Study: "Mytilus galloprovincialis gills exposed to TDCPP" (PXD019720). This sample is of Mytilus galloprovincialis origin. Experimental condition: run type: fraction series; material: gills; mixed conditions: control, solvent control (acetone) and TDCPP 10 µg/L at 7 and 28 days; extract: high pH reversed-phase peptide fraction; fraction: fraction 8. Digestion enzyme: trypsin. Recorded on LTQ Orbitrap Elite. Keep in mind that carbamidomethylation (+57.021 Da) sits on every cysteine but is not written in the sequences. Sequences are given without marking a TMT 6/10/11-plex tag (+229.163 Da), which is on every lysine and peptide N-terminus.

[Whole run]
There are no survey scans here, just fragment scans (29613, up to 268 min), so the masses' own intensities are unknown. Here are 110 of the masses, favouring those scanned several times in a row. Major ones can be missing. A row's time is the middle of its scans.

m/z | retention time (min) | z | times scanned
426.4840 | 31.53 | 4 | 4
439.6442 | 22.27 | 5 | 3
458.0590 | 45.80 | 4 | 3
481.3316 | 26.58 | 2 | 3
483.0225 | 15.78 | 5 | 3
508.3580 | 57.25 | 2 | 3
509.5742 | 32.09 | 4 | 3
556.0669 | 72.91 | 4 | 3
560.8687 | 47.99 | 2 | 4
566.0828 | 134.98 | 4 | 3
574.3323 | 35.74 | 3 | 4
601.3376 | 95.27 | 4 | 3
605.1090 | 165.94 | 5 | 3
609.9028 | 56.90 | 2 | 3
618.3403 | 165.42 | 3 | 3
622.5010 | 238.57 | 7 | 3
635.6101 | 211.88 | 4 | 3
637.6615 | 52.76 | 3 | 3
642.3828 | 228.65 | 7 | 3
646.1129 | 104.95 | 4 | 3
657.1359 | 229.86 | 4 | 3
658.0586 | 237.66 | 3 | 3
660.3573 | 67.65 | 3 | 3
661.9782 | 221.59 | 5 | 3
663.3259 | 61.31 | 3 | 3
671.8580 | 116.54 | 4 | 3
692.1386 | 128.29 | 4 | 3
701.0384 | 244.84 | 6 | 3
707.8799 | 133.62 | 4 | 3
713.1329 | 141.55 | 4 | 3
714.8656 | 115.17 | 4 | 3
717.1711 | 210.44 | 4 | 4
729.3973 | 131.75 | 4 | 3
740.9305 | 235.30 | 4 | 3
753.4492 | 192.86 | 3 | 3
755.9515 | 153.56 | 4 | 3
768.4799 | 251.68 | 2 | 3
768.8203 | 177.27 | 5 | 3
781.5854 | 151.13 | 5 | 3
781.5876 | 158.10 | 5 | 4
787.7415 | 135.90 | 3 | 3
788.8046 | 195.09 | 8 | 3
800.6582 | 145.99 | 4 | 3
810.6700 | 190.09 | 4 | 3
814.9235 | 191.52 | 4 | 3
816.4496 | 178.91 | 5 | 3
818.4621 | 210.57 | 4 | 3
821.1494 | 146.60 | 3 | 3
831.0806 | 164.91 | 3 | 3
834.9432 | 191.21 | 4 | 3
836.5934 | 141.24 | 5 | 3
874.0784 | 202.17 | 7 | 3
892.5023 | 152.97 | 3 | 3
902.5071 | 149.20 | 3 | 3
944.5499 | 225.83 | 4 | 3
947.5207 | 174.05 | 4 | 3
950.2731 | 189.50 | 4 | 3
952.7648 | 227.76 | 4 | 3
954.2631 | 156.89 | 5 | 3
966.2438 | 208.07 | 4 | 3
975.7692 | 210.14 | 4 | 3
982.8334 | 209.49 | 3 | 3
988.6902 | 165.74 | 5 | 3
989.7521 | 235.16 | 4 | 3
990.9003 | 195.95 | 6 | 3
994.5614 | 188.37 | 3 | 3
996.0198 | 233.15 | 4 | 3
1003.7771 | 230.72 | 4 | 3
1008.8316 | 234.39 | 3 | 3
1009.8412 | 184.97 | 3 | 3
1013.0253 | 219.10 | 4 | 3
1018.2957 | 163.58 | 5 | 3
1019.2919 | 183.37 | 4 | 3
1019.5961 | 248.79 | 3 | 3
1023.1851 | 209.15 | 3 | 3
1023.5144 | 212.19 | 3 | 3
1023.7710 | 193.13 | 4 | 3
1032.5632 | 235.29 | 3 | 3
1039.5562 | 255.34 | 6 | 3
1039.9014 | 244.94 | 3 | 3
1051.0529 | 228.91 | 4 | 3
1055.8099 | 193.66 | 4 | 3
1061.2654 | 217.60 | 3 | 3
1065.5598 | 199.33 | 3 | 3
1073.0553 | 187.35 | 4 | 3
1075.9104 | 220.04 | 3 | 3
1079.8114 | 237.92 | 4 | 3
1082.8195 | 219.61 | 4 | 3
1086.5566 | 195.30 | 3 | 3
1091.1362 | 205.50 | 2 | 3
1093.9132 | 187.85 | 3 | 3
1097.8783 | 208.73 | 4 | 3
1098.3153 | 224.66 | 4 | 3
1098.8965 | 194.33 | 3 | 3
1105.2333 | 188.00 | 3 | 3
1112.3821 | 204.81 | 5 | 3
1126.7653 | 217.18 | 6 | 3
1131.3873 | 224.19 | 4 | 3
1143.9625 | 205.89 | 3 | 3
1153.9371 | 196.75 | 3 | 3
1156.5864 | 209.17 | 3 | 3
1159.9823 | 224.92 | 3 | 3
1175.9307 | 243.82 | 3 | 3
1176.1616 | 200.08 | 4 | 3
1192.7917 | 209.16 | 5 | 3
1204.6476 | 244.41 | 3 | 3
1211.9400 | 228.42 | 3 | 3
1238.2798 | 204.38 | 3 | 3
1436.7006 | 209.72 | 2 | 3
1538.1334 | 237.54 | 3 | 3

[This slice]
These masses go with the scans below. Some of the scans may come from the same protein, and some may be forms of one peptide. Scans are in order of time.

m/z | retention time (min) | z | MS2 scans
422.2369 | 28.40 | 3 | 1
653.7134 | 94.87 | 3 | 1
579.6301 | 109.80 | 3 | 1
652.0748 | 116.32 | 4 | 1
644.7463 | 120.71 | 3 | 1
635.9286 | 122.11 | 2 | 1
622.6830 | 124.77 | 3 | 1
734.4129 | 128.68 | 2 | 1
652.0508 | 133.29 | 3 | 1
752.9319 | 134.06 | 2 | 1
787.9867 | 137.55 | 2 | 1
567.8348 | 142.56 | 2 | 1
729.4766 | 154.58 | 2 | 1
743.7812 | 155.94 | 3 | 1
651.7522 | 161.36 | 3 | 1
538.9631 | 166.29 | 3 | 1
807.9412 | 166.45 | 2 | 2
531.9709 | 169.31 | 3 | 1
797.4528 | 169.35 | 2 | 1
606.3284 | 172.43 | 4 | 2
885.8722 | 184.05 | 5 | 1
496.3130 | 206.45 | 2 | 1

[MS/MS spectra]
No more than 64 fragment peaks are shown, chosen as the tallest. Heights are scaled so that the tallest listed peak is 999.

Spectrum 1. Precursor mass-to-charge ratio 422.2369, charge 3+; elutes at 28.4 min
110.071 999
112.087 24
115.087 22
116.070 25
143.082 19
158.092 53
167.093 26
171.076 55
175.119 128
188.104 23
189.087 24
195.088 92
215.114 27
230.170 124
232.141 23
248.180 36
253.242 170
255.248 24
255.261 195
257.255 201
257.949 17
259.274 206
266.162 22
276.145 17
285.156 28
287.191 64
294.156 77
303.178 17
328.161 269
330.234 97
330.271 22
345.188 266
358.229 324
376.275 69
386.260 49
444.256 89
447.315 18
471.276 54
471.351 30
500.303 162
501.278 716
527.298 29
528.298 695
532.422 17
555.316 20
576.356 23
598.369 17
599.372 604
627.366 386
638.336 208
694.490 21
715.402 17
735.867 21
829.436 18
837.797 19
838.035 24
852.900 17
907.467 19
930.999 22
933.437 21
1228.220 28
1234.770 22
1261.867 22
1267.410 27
Explained peaks:
ion	m/z
y1	175.119
y2	232.141
y3	345.188
y4	444.256
y5	501.278
y6	638.336
y9	907.467
b1	287.191
b2	358.229
b3	471.276
b4	528.298
b5	627.366
y1-NH3	158.092
y2-NH3	215.114
y3-NH3	328.161
a2	330.234
a4	500.303
a5	599.372
int. P(+15.99)G-CO	143.082
int. HG-CO	167.093
int. P(+15.99)G	171.076
int. HG	195.088
int. GVH	294.156
H immonium	110.071
R-NH3 immonium	112.087
whole tag	230.170
Best hit: GAP(+15.99)GVHGVP(+15.99)GR
Confidence in the match: probable, 90%
Could also be: -
Protein: Collagen, type IX, alpha (MGAL_10B012587, A0A8B6GDL1)

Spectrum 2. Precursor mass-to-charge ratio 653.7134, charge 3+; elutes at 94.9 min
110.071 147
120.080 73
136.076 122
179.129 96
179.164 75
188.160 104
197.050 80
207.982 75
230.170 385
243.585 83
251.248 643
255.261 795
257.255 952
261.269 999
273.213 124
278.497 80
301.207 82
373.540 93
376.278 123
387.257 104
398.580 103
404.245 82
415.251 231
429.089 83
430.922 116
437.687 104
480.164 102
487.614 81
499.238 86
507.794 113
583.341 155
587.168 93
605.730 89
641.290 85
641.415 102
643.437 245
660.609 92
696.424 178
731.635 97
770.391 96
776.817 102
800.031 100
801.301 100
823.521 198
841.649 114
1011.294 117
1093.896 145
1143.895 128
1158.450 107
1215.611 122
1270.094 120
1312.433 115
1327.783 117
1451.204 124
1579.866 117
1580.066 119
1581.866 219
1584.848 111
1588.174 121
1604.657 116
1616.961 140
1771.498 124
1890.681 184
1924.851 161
Explained peaks:
ion	m/z
y1	376.278
y4	643.437
b1	301.207
b2	415.251
b4	583.341
b5	696.424
y6-CH4SO	823.521
a1	273.213
a2	387.257
Y immonium	136.076
whole tag	230.170
Best hit: ANPALGYRPM(+15.99)PGLK
Confidence in the match: probable, 90%
Could also be: -
Protein: Sodium/potassium-transporting ATPase subunit beta (MGAL_10B069418, A0A8B6G2E0)

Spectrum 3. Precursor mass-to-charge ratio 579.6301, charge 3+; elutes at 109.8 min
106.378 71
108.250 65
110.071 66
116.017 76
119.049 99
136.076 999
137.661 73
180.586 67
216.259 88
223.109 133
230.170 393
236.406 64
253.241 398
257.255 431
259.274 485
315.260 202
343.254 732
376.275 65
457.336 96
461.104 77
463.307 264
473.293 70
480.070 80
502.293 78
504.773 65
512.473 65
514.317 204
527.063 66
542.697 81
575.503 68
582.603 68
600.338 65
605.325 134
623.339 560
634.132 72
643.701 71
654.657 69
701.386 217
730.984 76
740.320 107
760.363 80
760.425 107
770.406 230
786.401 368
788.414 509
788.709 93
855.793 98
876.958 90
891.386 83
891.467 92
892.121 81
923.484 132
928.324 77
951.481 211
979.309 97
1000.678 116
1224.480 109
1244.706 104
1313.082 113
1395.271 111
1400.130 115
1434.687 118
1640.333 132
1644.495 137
Explained peaks:
ion	m/z
y1	376.275
y2	463.307
y3	623.339
y4	786.401
b1	343.254
b3	600.338
b4	701.386
b5	788.414
b6	951.481
y3-H2O	605.325
b5-H2O	770.406
a1	315.260
a5	760.425
a6	923.484
Y immonium	136.076
whole tag	230.170
Best hit: IPCTSYYCSK
Confidence in the match: confident, 99%
Could also be: -
Protein: Myticin C (B8RD16)

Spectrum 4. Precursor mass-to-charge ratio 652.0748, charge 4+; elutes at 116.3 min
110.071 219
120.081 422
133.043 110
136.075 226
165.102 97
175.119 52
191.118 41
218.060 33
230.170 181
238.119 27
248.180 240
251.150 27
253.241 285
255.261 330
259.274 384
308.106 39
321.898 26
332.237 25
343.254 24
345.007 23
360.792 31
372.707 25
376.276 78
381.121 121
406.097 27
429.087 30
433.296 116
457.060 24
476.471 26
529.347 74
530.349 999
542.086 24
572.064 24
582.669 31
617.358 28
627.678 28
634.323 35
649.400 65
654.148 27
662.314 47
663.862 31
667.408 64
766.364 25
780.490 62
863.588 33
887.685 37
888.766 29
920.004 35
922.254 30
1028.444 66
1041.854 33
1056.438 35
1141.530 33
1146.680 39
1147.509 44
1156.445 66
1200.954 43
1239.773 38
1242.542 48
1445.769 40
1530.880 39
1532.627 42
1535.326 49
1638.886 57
Explained peaks:
ion	m/z
y1	376.276
y2	433.296
y3	530.349
y4	667.408
y5	780.490
b8	1056.438
y4-H2O	649.400
a8	1028.444
int. YGC	381.121
H immonium	110.071
F immonium	120.081
C(cam) immonium	133.043
Y immonium	136.075
whole tag	230.170
Best hit: FCGSAGCSLYGCYLLHPGK
Confidence in the match: probable, 90%
Could also be: -
Protein: Myticin C (B8RD16)

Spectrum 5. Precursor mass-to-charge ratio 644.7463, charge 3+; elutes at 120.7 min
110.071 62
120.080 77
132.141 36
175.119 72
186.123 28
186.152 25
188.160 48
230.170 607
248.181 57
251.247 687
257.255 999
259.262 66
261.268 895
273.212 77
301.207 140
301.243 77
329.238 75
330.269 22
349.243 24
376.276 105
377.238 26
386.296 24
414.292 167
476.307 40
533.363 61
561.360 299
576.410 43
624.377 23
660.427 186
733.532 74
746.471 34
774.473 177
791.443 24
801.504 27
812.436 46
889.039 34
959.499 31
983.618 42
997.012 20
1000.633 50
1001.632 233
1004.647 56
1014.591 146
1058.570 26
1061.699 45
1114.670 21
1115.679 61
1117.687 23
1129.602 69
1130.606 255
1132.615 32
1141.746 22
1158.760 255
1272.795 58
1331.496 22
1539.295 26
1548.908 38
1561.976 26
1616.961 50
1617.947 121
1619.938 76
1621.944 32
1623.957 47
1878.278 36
Explained peaks:
ion	m/z
y1	376.276
y2	733.532
y6	1061.699
y7	1158.760
y8	1272.795
b1	301.207
b2	414.292
b3	561.360
b4	660.427
b5	774.473
a1	273.212
a2	386.296
a3	533.363
a5	746.471
F immonium	120.080
whole tag	230.170
Best hit: ALFVNPGGTIKK
Confidence in the match: confident, 99%
Could also be: -
Protein: Integrin alpha 6 (MGAL_10B046847, A0A8B6EP64)

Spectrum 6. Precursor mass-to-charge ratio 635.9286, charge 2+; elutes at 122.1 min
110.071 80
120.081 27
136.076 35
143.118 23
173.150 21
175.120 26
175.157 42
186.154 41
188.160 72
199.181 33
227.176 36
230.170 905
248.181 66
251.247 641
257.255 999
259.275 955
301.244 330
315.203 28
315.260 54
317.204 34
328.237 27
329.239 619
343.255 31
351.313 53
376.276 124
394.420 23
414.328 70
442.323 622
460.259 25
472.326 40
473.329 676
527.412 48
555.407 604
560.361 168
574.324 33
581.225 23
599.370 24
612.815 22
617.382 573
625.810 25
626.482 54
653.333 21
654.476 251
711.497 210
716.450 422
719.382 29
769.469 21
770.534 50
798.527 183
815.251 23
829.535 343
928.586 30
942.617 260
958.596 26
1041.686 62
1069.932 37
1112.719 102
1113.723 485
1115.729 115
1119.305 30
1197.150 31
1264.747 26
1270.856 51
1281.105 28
Explained peaks:
ion	m/z
y1	376.276
y2	473.329
y3	560.361
y4	617.382
y5	716.450
y6	829.535
y7	942.617
b1	329.239
b2	442.323
b3	555.407
b4	654.476
b5	711.497
b6	798.527
y4-H2O	599.370
a1	301.244
a2	414.328
a3	527.412
a4	626.482
a6	770.534
p	1270.856
int. LL-CO	199.181
int. LL	227.176
whole tag	230.170
Best hit: VLLVGSPK
Confidence in the match: confident, 99%
Could also be: -
Protein: Integrin alpha 6 (MGAL_10B046847, A0A8B6EP64)

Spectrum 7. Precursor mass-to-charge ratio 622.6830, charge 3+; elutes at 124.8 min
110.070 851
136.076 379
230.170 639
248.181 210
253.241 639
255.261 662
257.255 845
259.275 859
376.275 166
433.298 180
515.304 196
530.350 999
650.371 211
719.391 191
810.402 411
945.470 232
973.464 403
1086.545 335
Against scan 4, this peptide measures about 739.24 Da lighter. Recurring here: that scan's y1, y2 and y3.
Explained peaks:
ion	m/z
y1	376.275
y2	433.298
y3	530.350
b4	650.371
b5	810.402
b6	973.464
b7	1086.545
a6	945.470
H immonium	110.070
Y immonium	136.076
whole tag	230.170
Best hit: SLYGCYLLHPGK
Confidence in the match: confident, 99%
Could also be: -
Protein: Myticin C (B8RD16)

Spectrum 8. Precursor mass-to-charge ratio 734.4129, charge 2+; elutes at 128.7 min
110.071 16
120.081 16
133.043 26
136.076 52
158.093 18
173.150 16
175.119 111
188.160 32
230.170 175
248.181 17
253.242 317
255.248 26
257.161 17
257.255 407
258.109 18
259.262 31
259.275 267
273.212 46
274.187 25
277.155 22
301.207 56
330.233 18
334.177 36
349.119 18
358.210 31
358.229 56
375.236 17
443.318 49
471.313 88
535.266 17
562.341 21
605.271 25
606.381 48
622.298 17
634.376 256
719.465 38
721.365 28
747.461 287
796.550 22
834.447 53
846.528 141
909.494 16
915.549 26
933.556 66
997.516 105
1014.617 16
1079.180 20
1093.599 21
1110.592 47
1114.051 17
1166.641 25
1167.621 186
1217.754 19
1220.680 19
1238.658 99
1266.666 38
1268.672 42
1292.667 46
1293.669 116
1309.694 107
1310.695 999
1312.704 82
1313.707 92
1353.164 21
Explained peaks:
ion	m/z
y1	175.119
y2	274.187
y3	375.236
y4	535.266
y5	622.298
y6	721.365
y7	834.447
y8	997.516
y9	1110.592
y10	1167.621
b1	301.207
b2	358.229
b3	471.313
b4	634.376
b5	747.461
b6	846.528
b7	933.556
b8	1093.599
y1-NH3	158.093
y2-NH3	257.161
y3-NH3	358.210
y5-NH3	605.271
b7-H2O	915.549
a1	273.212
a2	330.233
a3	443.318
a4	606.381
a5	719.465
int. GLY	334.177
int. SCT	349.119
C(cam) immonium	133.043
Y immonium	136.076
whole tag	230.170
Best hit: AGLYLVSCTVR
Confidence in the match: confident, 99%
Could also be: -
Protein: Putative C1q domain containing protein MgC1q5 (MgC1q5, F0V442)

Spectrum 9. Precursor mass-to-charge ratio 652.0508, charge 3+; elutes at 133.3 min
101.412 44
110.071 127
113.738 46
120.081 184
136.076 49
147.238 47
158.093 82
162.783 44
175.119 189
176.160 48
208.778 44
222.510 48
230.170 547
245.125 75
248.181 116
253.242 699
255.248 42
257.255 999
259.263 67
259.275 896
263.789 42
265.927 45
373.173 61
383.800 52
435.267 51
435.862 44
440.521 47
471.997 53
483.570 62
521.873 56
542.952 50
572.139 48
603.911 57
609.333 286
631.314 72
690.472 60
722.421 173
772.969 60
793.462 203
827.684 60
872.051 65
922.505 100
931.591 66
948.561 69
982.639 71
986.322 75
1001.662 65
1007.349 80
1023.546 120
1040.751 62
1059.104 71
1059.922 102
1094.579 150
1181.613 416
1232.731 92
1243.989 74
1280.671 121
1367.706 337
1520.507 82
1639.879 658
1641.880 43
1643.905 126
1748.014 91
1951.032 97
Explained peaks:
ion	m/z
y1	175.119
y5	609.333
y6	722.421
y7	793.462
y8	922.505
y9	1023.546
y10	1094.579
y11	1181.613
y12	1280.671
y13	1367.706
b5	931.591
b8	1232.731
y1-NH3	158.093
y2-NH3	245.125
int. ATEA	373.173
F immonium	120.081
whole tag	230.170
Best hit: KSVSATEALFSLSR
Confidence in the match: confident, 99%
Could also be: -
Protein: WD repeat and coiled-coil-containing protein (MGAL_10B092318, A0A8B6GRE2)

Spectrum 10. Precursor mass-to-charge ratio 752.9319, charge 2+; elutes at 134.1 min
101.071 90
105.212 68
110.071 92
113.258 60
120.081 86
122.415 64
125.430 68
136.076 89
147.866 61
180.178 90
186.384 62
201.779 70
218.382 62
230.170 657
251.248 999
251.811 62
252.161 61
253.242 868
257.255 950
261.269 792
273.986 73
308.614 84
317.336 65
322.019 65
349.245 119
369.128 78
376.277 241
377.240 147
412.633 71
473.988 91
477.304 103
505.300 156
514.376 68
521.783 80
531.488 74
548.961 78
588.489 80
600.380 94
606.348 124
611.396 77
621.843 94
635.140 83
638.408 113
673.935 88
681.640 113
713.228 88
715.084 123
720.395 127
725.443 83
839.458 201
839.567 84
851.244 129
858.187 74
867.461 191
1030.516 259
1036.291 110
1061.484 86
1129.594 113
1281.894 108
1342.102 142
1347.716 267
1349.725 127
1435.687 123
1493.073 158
Explained peaks:
ion	m/z
y1	376.277
y3	638.408
b1	377.240
b2	505.300
b3	606.348
b4	720.395
b5	867.461
b6	1030.516
b7	1129.594
a1	349.245
a2	477.304
Q immonium	101.071
F immonium	120.081
Y immonium	136.076
whole tag	230.170
Best hit: FQTNFYVK
Confidence in the match: confident, 99%
Could also be: -
Protein: Tripartite motif-containing protein 2/3 (MGAL_10B088142, A0A8B6EQ81)

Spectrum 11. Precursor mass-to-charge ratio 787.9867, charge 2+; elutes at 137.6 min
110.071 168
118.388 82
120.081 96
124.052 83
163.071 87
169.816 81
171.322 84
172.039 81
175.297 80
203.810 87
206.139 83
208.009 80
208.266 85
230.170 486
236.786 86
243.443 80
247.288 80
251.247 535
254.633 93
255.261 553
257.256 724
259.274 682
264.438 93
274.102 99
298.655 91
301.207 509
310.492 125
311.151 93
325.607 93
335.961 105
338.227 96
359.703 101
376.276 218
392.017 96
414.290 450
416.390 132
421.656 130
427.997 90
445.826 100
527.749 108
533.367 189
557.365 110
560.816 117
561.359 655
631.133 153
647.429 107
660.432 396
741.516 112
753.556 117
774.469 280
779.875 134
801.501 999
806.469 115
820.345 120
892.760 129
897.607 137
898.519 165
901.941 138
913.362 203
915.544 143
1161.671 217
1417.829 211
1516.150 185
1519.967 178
Against scan 5, the neutral mass is about 357.26 Da lighter. Recurring here: scan 5's b1, b2, b3, b4, b5 and y1. Moved by the same mass: that scan's y7 to 801.501 (y6 here), y8 to 915.544 (y7 here).
Explained peaks:
ion	m/z
y1	376.276
y4	647.429
y6	801.501
y7	915.544
y9	1161.671
b1	301.207
b2	414.290
b3	561.359
b4	660.432
b5	774.469
y7-NH3	898.519
a3	533.367
F immonium	120.081
whole tag	230.170
Best hit: ALFVNPGGTIK
Confidence in the match: confident, 99%
Could also be: -
Protein: Integrin alpha 6 (MGAL_10B046847, A0A8B6EP64)

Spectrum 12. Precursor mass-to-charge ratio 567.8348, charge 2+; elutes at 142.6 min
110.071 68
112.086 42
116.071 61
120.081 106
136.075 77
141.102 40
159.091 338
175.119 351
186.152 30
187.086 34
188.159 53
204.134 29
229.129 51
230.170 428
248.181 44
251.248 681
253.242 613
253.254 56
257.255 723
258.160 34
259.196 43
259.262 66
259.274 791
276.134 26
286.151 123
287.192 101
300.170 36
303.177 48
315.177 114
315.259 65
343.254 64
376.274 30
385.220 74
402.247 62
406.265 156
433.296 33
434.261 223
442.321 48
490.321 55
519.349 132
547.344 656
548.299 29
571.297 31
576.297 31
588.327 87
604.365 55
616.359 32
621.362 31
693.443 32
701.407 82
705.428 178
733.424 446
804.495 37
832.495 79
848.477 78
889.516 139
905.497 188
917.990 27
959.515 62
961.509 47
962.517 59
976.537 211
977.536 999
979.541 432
Explained peaks:
ion	m/z
y1	175.119
y3	303.177
y4	402.247
y5	588.327
y6	701.407
y7	848.477
b1	287.192
b2	434.261
b3	547.344
b4	733.424
b5	832.495
b6	889.516
y2-NH3	229.129
y3-NH3	286.151
y4-NH3	385.220
y5-NH3	571.297
a1	259.196
a2	406.265
a3	519.349
a4	705.428
a5	804.495
R-NH3 immonium	112.086
F immonium	120.081
W immonium	159.091
whole tag	230.170
Best hit: GFLWVGAR
Confidence in the match: confident, 99%
Could also be: -
Protein: Tripartite motif-containing protein 2/3 (MGAL_10B088142, A0A8B6EQ81)

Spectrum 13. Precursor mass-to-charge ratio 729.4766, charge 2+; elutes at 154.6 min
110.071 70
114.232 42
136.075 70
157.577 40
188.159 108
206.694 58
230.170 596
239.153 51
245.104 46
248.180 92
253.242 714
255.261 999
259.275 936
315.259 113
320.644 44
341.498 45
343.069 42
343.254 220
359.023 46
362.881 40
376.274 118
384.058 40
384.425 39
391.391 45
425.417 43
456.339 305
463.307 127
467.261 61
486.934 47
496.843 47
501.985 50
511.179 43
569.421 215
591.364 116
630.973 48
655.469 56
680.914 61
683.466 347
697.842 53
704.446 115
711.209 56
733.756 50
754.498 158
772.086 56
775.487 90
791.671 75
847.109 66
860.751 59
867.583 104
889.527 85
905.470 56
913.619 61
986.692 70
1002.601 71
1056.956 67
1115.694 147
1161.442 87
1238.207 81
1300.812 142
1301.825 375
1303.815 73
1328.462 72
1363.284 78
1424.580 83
Explained peaks:
ion	m/z
y1	376.274
y2	463.307
y3	591.364
y4	704.446
y5	775.487
y6	889.527
y7	1002.601
y8	1115.694
b1	343.254
b2	456.339
b3	569.421
b4	683.466
b5	754.498
b6	867.583
a1	315.259
a4	655.469
whole tag	230.170
Best hit: ILLNAIQSK
Confidence in the match: possible, 50%
Could also be: ILLNALQSK [possible, 50%]
Leucine and isoleucine cannot be told apart here.
Protein: Putative C1q domain containing protein MgC1q33 (MgC1q33, F0V470)

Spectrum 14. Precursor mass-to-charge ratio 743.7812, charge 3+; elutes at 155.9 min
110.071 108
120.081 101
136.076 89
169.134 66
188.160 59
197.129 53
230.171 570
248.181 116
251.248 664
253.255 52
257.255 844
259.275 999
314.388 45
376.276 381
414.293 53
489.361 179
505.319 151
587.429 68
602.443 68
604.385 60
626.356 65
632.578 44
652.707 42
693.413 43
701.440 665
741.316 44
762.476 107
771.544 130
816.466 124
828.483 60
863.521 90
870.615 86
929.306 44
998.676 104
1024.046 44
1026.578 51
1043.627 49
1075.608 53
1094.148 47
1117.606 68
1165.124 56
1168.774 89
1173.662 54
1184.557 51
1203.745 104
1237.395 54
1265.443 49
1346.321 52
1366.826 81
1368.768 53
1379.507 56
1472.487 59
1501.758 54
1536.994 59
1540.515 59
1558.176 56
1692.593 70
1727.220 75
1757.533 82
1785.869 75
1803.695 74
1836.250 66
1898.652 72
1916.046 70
Explained peaks:
ion	m/z
y1	376.276
y2	489.361
y3	602.443
y4	762.476
y5	863.521
y6	1026.578
y7	1173.662
b2	414.293
b3	771.544
b7	1203.745
b8	1366.826
F immonium	120.081
Y immonium	136.076
whole tag	230.171
Best hit: ALKGEVFYTCLLK
Confidence in the match: confident, 99%
Could also be: -
Protein: Death domain-containing protein (MGAL_10B058977, A0A8B6G482)

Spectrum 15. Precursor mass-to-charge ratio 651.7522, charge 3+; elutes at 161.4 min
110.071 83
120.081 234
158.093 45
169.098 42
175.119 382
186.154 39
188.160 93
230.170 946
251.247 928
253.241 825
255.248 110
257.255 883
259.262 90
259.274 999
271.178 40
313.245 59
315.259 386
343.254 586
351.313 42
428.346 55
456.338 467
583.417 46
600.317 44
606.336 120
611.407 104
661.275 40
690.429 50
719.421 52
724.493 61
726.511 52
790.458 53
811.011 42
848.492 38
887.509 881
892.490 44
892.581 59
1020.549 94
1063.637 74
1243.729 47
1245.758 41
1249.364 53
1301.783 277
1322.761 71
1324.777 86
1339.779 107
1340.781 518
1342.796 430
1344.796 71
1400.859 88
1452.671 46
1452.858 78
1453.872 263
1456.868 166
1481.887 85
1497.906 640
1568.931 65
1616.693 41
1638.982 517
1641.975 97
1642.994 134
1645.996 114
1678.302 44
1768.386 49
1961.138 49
Explained peaks:
ion	m/z
y1	175.119
y5	606.336
y6	719.421
y7	790.458
y8	887.509
y10	1301.783
y11	1400.859
y12	1497.906
b1	343.254
b2	456.338
y1-NH3	158.093
y2-NH3	271.178
a1	315.259
a2	428.346
int. PAIGNF	600.317
int. PVGK	611.407
F immonium	120.081
whole tag	230.170
Best hit: ILPVGKPAIGNFLR
Confidence in the match: confident, 99%
Could also be: -
Protein: Dipeptidyl-peptidase III (MGAL_10B063171, A0A8B6BUP9)

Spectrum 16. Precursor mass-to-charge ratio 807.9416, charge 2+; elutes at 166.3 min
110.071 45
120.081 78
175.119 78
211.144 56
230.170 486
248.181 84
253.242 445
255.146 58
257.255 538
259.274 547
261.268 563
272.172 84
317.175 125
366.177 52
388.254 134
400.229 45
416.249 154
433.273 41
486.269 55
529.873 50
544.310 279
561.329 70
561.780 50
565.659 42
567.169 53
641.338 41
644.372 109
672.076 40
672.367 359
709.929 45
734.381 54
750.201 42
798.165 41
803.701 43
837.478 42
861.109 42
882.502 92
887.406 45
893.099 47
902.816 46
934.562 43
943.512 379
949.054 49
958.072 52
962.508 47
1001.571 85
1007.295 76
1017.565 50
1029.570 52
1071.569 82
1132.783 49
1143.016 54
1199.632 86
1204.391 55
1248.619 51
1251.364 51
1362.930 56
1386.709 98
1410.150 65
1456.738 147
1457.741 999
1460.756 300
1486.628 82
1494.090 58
Explained peaks:
ion	m/z
y1	175.119
y2	272.172
y3	400.229
y7	943.512
y8	1071.569
y9	1199.632
b1	416.249
b2	544.310
b3	672.367
b5	882.502
b6	1029.570
y2-NH3	255.146
a1	388.254
a3	644.372
a6	1001.571
int. QPLF	486.269
F immonium	120.081
whole tag	230.170
Best hit: WQQPLFWQPR
Confidence in the match: confident, 99%
Could also be: -
Protein: UPAR/Ly6 domain-containing protein (MGAL_10B032446, A0A8B6H0E9)

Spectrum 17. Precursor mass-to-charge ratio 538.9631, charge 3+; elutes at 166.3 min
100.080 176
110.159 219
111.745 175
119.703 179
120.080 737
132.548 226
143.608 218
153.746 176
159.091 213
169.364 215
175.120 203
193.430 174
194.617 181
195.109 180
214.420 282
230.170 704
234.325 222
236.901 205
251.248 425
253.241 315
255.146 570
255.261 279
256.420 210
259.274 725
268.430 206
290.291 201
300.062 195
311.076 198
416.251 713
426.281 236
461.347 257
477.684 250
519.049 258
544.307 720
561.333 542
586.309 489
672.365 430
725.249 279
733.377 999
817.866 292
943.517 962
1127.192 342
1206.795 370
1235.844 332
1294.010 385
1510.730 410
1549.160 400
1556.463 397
Same neutral mass as scan 16, at another charge and at about the same time. Recurring here: scan 16's b1, b2, b3, y1 and y7.
Explained peaks:
ion	m/z
y1	175.120
y4	586.309
y5	733.377
y7	943.517
b1	416.251
b2	544.307
b3	672.365
y2-NH3	255.146
F immonium	120.080
W immonium	159.091
whole tag	230.170
Best hit: WQQPLFWQPR
Confidence in the match: confident, 99%
Could also be: -
Protein: UPAR/Ly6 domain-containing protein (MGAL_10B032446, A0A8B6H0E9)

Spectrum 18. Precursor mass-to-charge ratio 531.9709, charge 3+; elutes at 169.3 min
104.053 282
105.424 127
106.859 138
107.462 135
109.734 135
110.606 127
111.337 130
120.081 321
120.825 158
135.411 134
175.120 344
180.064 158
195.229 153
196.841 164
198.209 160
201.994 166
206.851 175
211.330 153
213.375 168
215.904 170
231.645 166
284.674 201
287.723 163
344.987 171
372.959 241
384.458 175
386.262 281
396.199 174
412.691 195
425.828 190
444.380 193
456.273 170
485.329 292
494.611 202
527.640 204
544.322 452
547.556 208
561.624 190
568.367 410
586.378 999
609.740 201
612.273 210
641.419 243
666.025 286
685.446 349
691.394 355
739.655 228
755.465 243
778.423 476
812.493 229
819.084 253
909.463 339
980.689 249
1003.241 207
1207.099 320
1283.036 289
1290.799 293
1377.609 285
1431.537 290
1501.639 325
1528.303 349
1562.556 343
Explained peaks:
ion	m/z
y1	175.120
y4	544.322
y5	691.394
y6	778.423
y7	909.463
b2	386.262
b3	485.329
b4	586.378
b5	685.446
b4-H2O	568.367
M immonium	104.053
F immonium	120.081
Best hit: VGVTVMSFIQQR
Confidence in the match: confident, 99%
Could also be: -
Protein: carbonyl reductase (NADPH) (MGAL_10B076984, A0A8B6HLT3)

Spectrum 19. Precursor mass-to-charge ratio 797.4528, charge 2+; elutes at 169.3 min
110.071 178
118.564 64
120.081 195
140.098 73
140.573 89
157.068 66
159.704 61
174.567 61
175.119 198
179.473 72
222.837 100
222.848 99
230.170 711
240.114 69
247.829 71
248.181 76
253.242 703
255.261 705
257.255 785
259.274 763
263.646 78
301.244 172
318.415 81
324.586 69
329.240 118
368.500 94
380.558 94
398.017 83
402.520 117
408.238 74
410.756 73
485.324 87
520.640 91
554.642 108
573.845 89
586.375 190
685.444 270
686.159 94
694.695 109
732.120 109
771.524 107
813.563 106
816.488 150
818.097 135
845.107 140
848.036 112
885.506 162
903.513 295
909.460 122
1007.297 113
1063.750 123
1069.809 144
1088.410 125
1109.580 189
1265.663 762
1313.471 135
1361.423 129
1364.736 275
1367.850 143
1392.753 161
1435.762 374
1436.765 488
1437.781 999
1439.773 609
The same neutral mass as scan 18, at another charge and at about the same time. Shared peaks include that scan's b3, b4, b5, y1 and y7.
Explained peaks:
ion	m/z
y1	175.119
y7	909.460
y9	1109.580
y11	1265.663
b1	329.240
b3	485.324
b4	586.375
b5	685.444
b6	816.488
b7	903.513
b7-H2O	885.506
a1	301.244
F immonium	120.081
whole tag	230.170
Best hit: VGVTVMSFIQQR
Confidence in the match: confident, 99%
Could also be: -
Protein: carbonyl reductase (NADPH) (MGAL_10B076984, A0A8B6HLT3)

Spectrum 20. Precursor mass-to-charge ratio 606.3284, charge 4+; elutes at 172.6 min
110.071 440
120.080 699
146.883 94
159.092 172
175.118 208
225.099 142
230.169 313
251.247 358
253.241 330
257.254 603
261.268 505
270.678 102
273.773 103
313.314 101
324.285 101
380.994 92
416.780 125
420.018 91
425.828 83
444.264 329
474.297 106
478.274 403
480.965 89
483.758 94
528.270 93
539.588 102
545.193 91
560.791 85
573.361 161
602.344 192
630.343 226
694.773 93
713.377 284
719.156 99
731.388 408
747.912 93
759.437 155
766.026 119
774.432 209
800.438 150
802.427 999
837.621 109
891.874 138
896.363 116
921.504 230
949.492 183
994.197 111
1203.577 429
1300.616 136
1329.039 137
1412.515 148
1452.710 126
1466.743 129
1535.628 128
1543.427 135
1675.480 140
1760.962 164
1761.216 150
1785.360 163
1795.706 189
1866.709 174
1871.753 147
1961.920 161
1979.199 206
Explained peaks:
ion	m/z
y1	175.118
y4	478.274
b2	444.264
b3	630.343
b4	731.388
b5	802.427
b6	949.492
b4-H2O	713.377
a3	602.344
a5	774.432
a6	921.504
H immonium	110.071
F immonium	120.080
W immonium	159.092
whole tag	230.169
Best hit: VDWTAFISHADKDVGFR
Confidence in the match: probable, 90%
Could also be: -
Protein: Collagen, type IX, alpha (MGAL_10B012587, A0A8B6GDL1)

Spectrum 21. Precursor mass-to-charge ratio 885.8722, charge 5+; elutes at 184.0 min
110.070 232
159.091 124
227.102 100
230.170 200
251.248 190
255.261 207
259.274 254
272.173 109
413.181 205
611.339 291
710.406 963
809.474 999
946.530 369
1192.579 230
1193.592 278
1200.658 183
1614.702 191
Explained peaks:
ion	m/z
y2	272.173
y9	1192.579
b3	611.339
b4	710.406
b5	809.474
b6	946.530
int. PE	227.102
int. PEW	413.181
H immonium	110.070
W immonium	159.091
whole tag	230.170
y9 13C	1193.592
Best hit: AYFVVHPEWISENVDPPVSKPLNRPPWPWEQPR
Confidence in the match: possible, 60%
Could also be: another sequence or form [possible, 40%]
Protein: Uncharacterized protein (MGAL_10B033500, A0A8B6GGM8), if the peptide is right

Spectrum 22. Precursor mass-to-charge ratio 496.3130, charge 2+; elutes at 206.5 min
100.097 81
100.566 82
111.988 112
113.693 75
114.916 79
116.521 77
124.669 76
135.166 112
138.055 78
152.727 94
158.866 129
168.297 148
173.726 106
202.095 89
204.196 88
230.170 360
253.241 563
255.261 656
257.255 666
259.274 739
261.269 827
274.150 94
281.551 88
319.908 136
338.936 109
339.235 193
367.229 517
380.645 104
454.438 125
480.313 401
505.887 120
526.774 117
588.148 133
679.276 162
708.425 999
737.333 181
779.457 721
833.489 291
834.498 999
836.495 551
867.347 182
Explained peaks: none made
Best hit: unknown

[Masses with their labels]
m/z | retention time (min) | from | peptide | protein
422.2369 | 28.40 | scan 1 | GAP(+15.99)GVHGVP(+15.99)GR | Collagen, type IX, alpha (A0A8B6GDL1)
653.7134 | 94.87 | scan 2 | ANPALGYRPM(+15.99)PGLK | Sodium/potassium-transporting ATPase subunit beta (A0A8B6G2E0)
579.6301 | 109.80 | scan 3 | IPCTSYYCSK | Myticin C (B8RD16)
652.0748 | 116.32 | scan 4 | FCGSAGCSLYGCYLLHPGK | Myticin C (B8RD16)
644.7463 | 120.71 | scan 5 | ALFVNPGGTIKK | Integrin alpha 6 (A0A8B6EP64)
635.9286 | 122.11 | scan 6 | VLLVGSPK | Integrin alpha 6 (A0A8B6EP64)
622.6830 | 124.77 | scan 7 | SLYGCYLLHPGK | Myticin C (B8RD16)
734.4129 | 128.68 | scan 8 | AGLYLVSCTVR | MgC1q5
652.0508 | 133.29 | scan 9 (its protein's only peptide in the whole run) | KSVSATEALFSLSR | WD repeat and coiled-coil-containing protein (A0A8B6GRE2) (rests on one peptide)
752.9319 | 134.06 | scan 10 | FQTNFYVK | Tripartite motif-containing protein 2/3 (A0A8B6EQ81)
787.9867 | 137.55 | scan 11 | ALFVNPGGTIK | Integrin alpha 6 (A0A8B6EP64)
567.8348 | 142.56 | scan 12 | GFLWVGAR | Tripartite motif-containing protein 2/3 (A0A8B6EQ81)
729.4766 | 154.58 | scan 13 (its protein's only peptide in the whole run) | ILLNAIQSK (I or L uncertain) | MgC1q33 (rests on one peptide)
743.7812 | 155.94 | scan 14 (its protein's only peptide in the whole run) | ALKGEVFYTCLLK | Death domain-containing protein (A0A8B6G482) (rests on one peptide)
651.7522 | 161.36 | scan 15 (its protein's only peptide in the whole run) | ILPVGKPAIGNFLR | Dipeptidyl-peptidase III (A0A8B6BUP9) (rests on one peptide)
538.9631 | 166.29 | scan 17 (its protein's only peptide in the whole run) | WQQPLFWQPR | UPAR/Ly6 domain-containing protein (A0A8B6H0E9) (rests on one peptide)
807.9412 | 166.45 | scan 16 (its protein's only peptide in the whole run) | WQQPLFWQPR | UPAR/Ly6 domain-containing protein (A0A8B6H0E9) (rests on one peptide)
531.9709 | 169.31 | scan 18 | VGVTVMSFIQQR | carbonyl reductase (NADPH) (A0A8B6HLT3)
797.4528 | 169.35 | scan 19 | VGVTVMSFIQQR | carbonyl reductase (NADPH) (A0A8B6HLT3)
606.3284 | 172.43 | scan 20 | VDWTAFISHADKDVGFR | Collagen, type IX, alpha (A0A8B6GDL1)
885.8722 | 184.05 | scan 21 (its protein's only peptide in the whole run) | AYFVVHPEWISENVDPPVSKPLNRPPWPWEQPR (uncertain) | Uncharacterized protein (A0A8B6GGM8), if the peptide is right (rests on one peptide)
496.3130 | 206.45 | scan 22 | unlabelled | -

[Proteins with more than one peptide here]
- Scans 1 and 20: 2 peptides of Collagen, type IX, alpha (MGAL_10B012587, A0A8B6GDL1). These scans cover residues 741-757 and 949-959 of its 1000 residues.
- Scans 3, 4 and 7: 3 peptides of Myticin C (B8RD16). These scans cover residues 23-51 of its 100 residues.
- Scans 5, 6 and 11: 3 peptides of Integrin alpha 6 (MGAL_10B046847, A0A8B6EP64). These scans cover residues 103-110 and 524-535 of its 640 residues.
- Scans 10 and 12: 2 peptides of Tripartite motif-containing protein 2/3 (MGAL_10B088142, A0A8B6EQ81). These scans cover residues 74-81 and 619-626 of its 638 residues.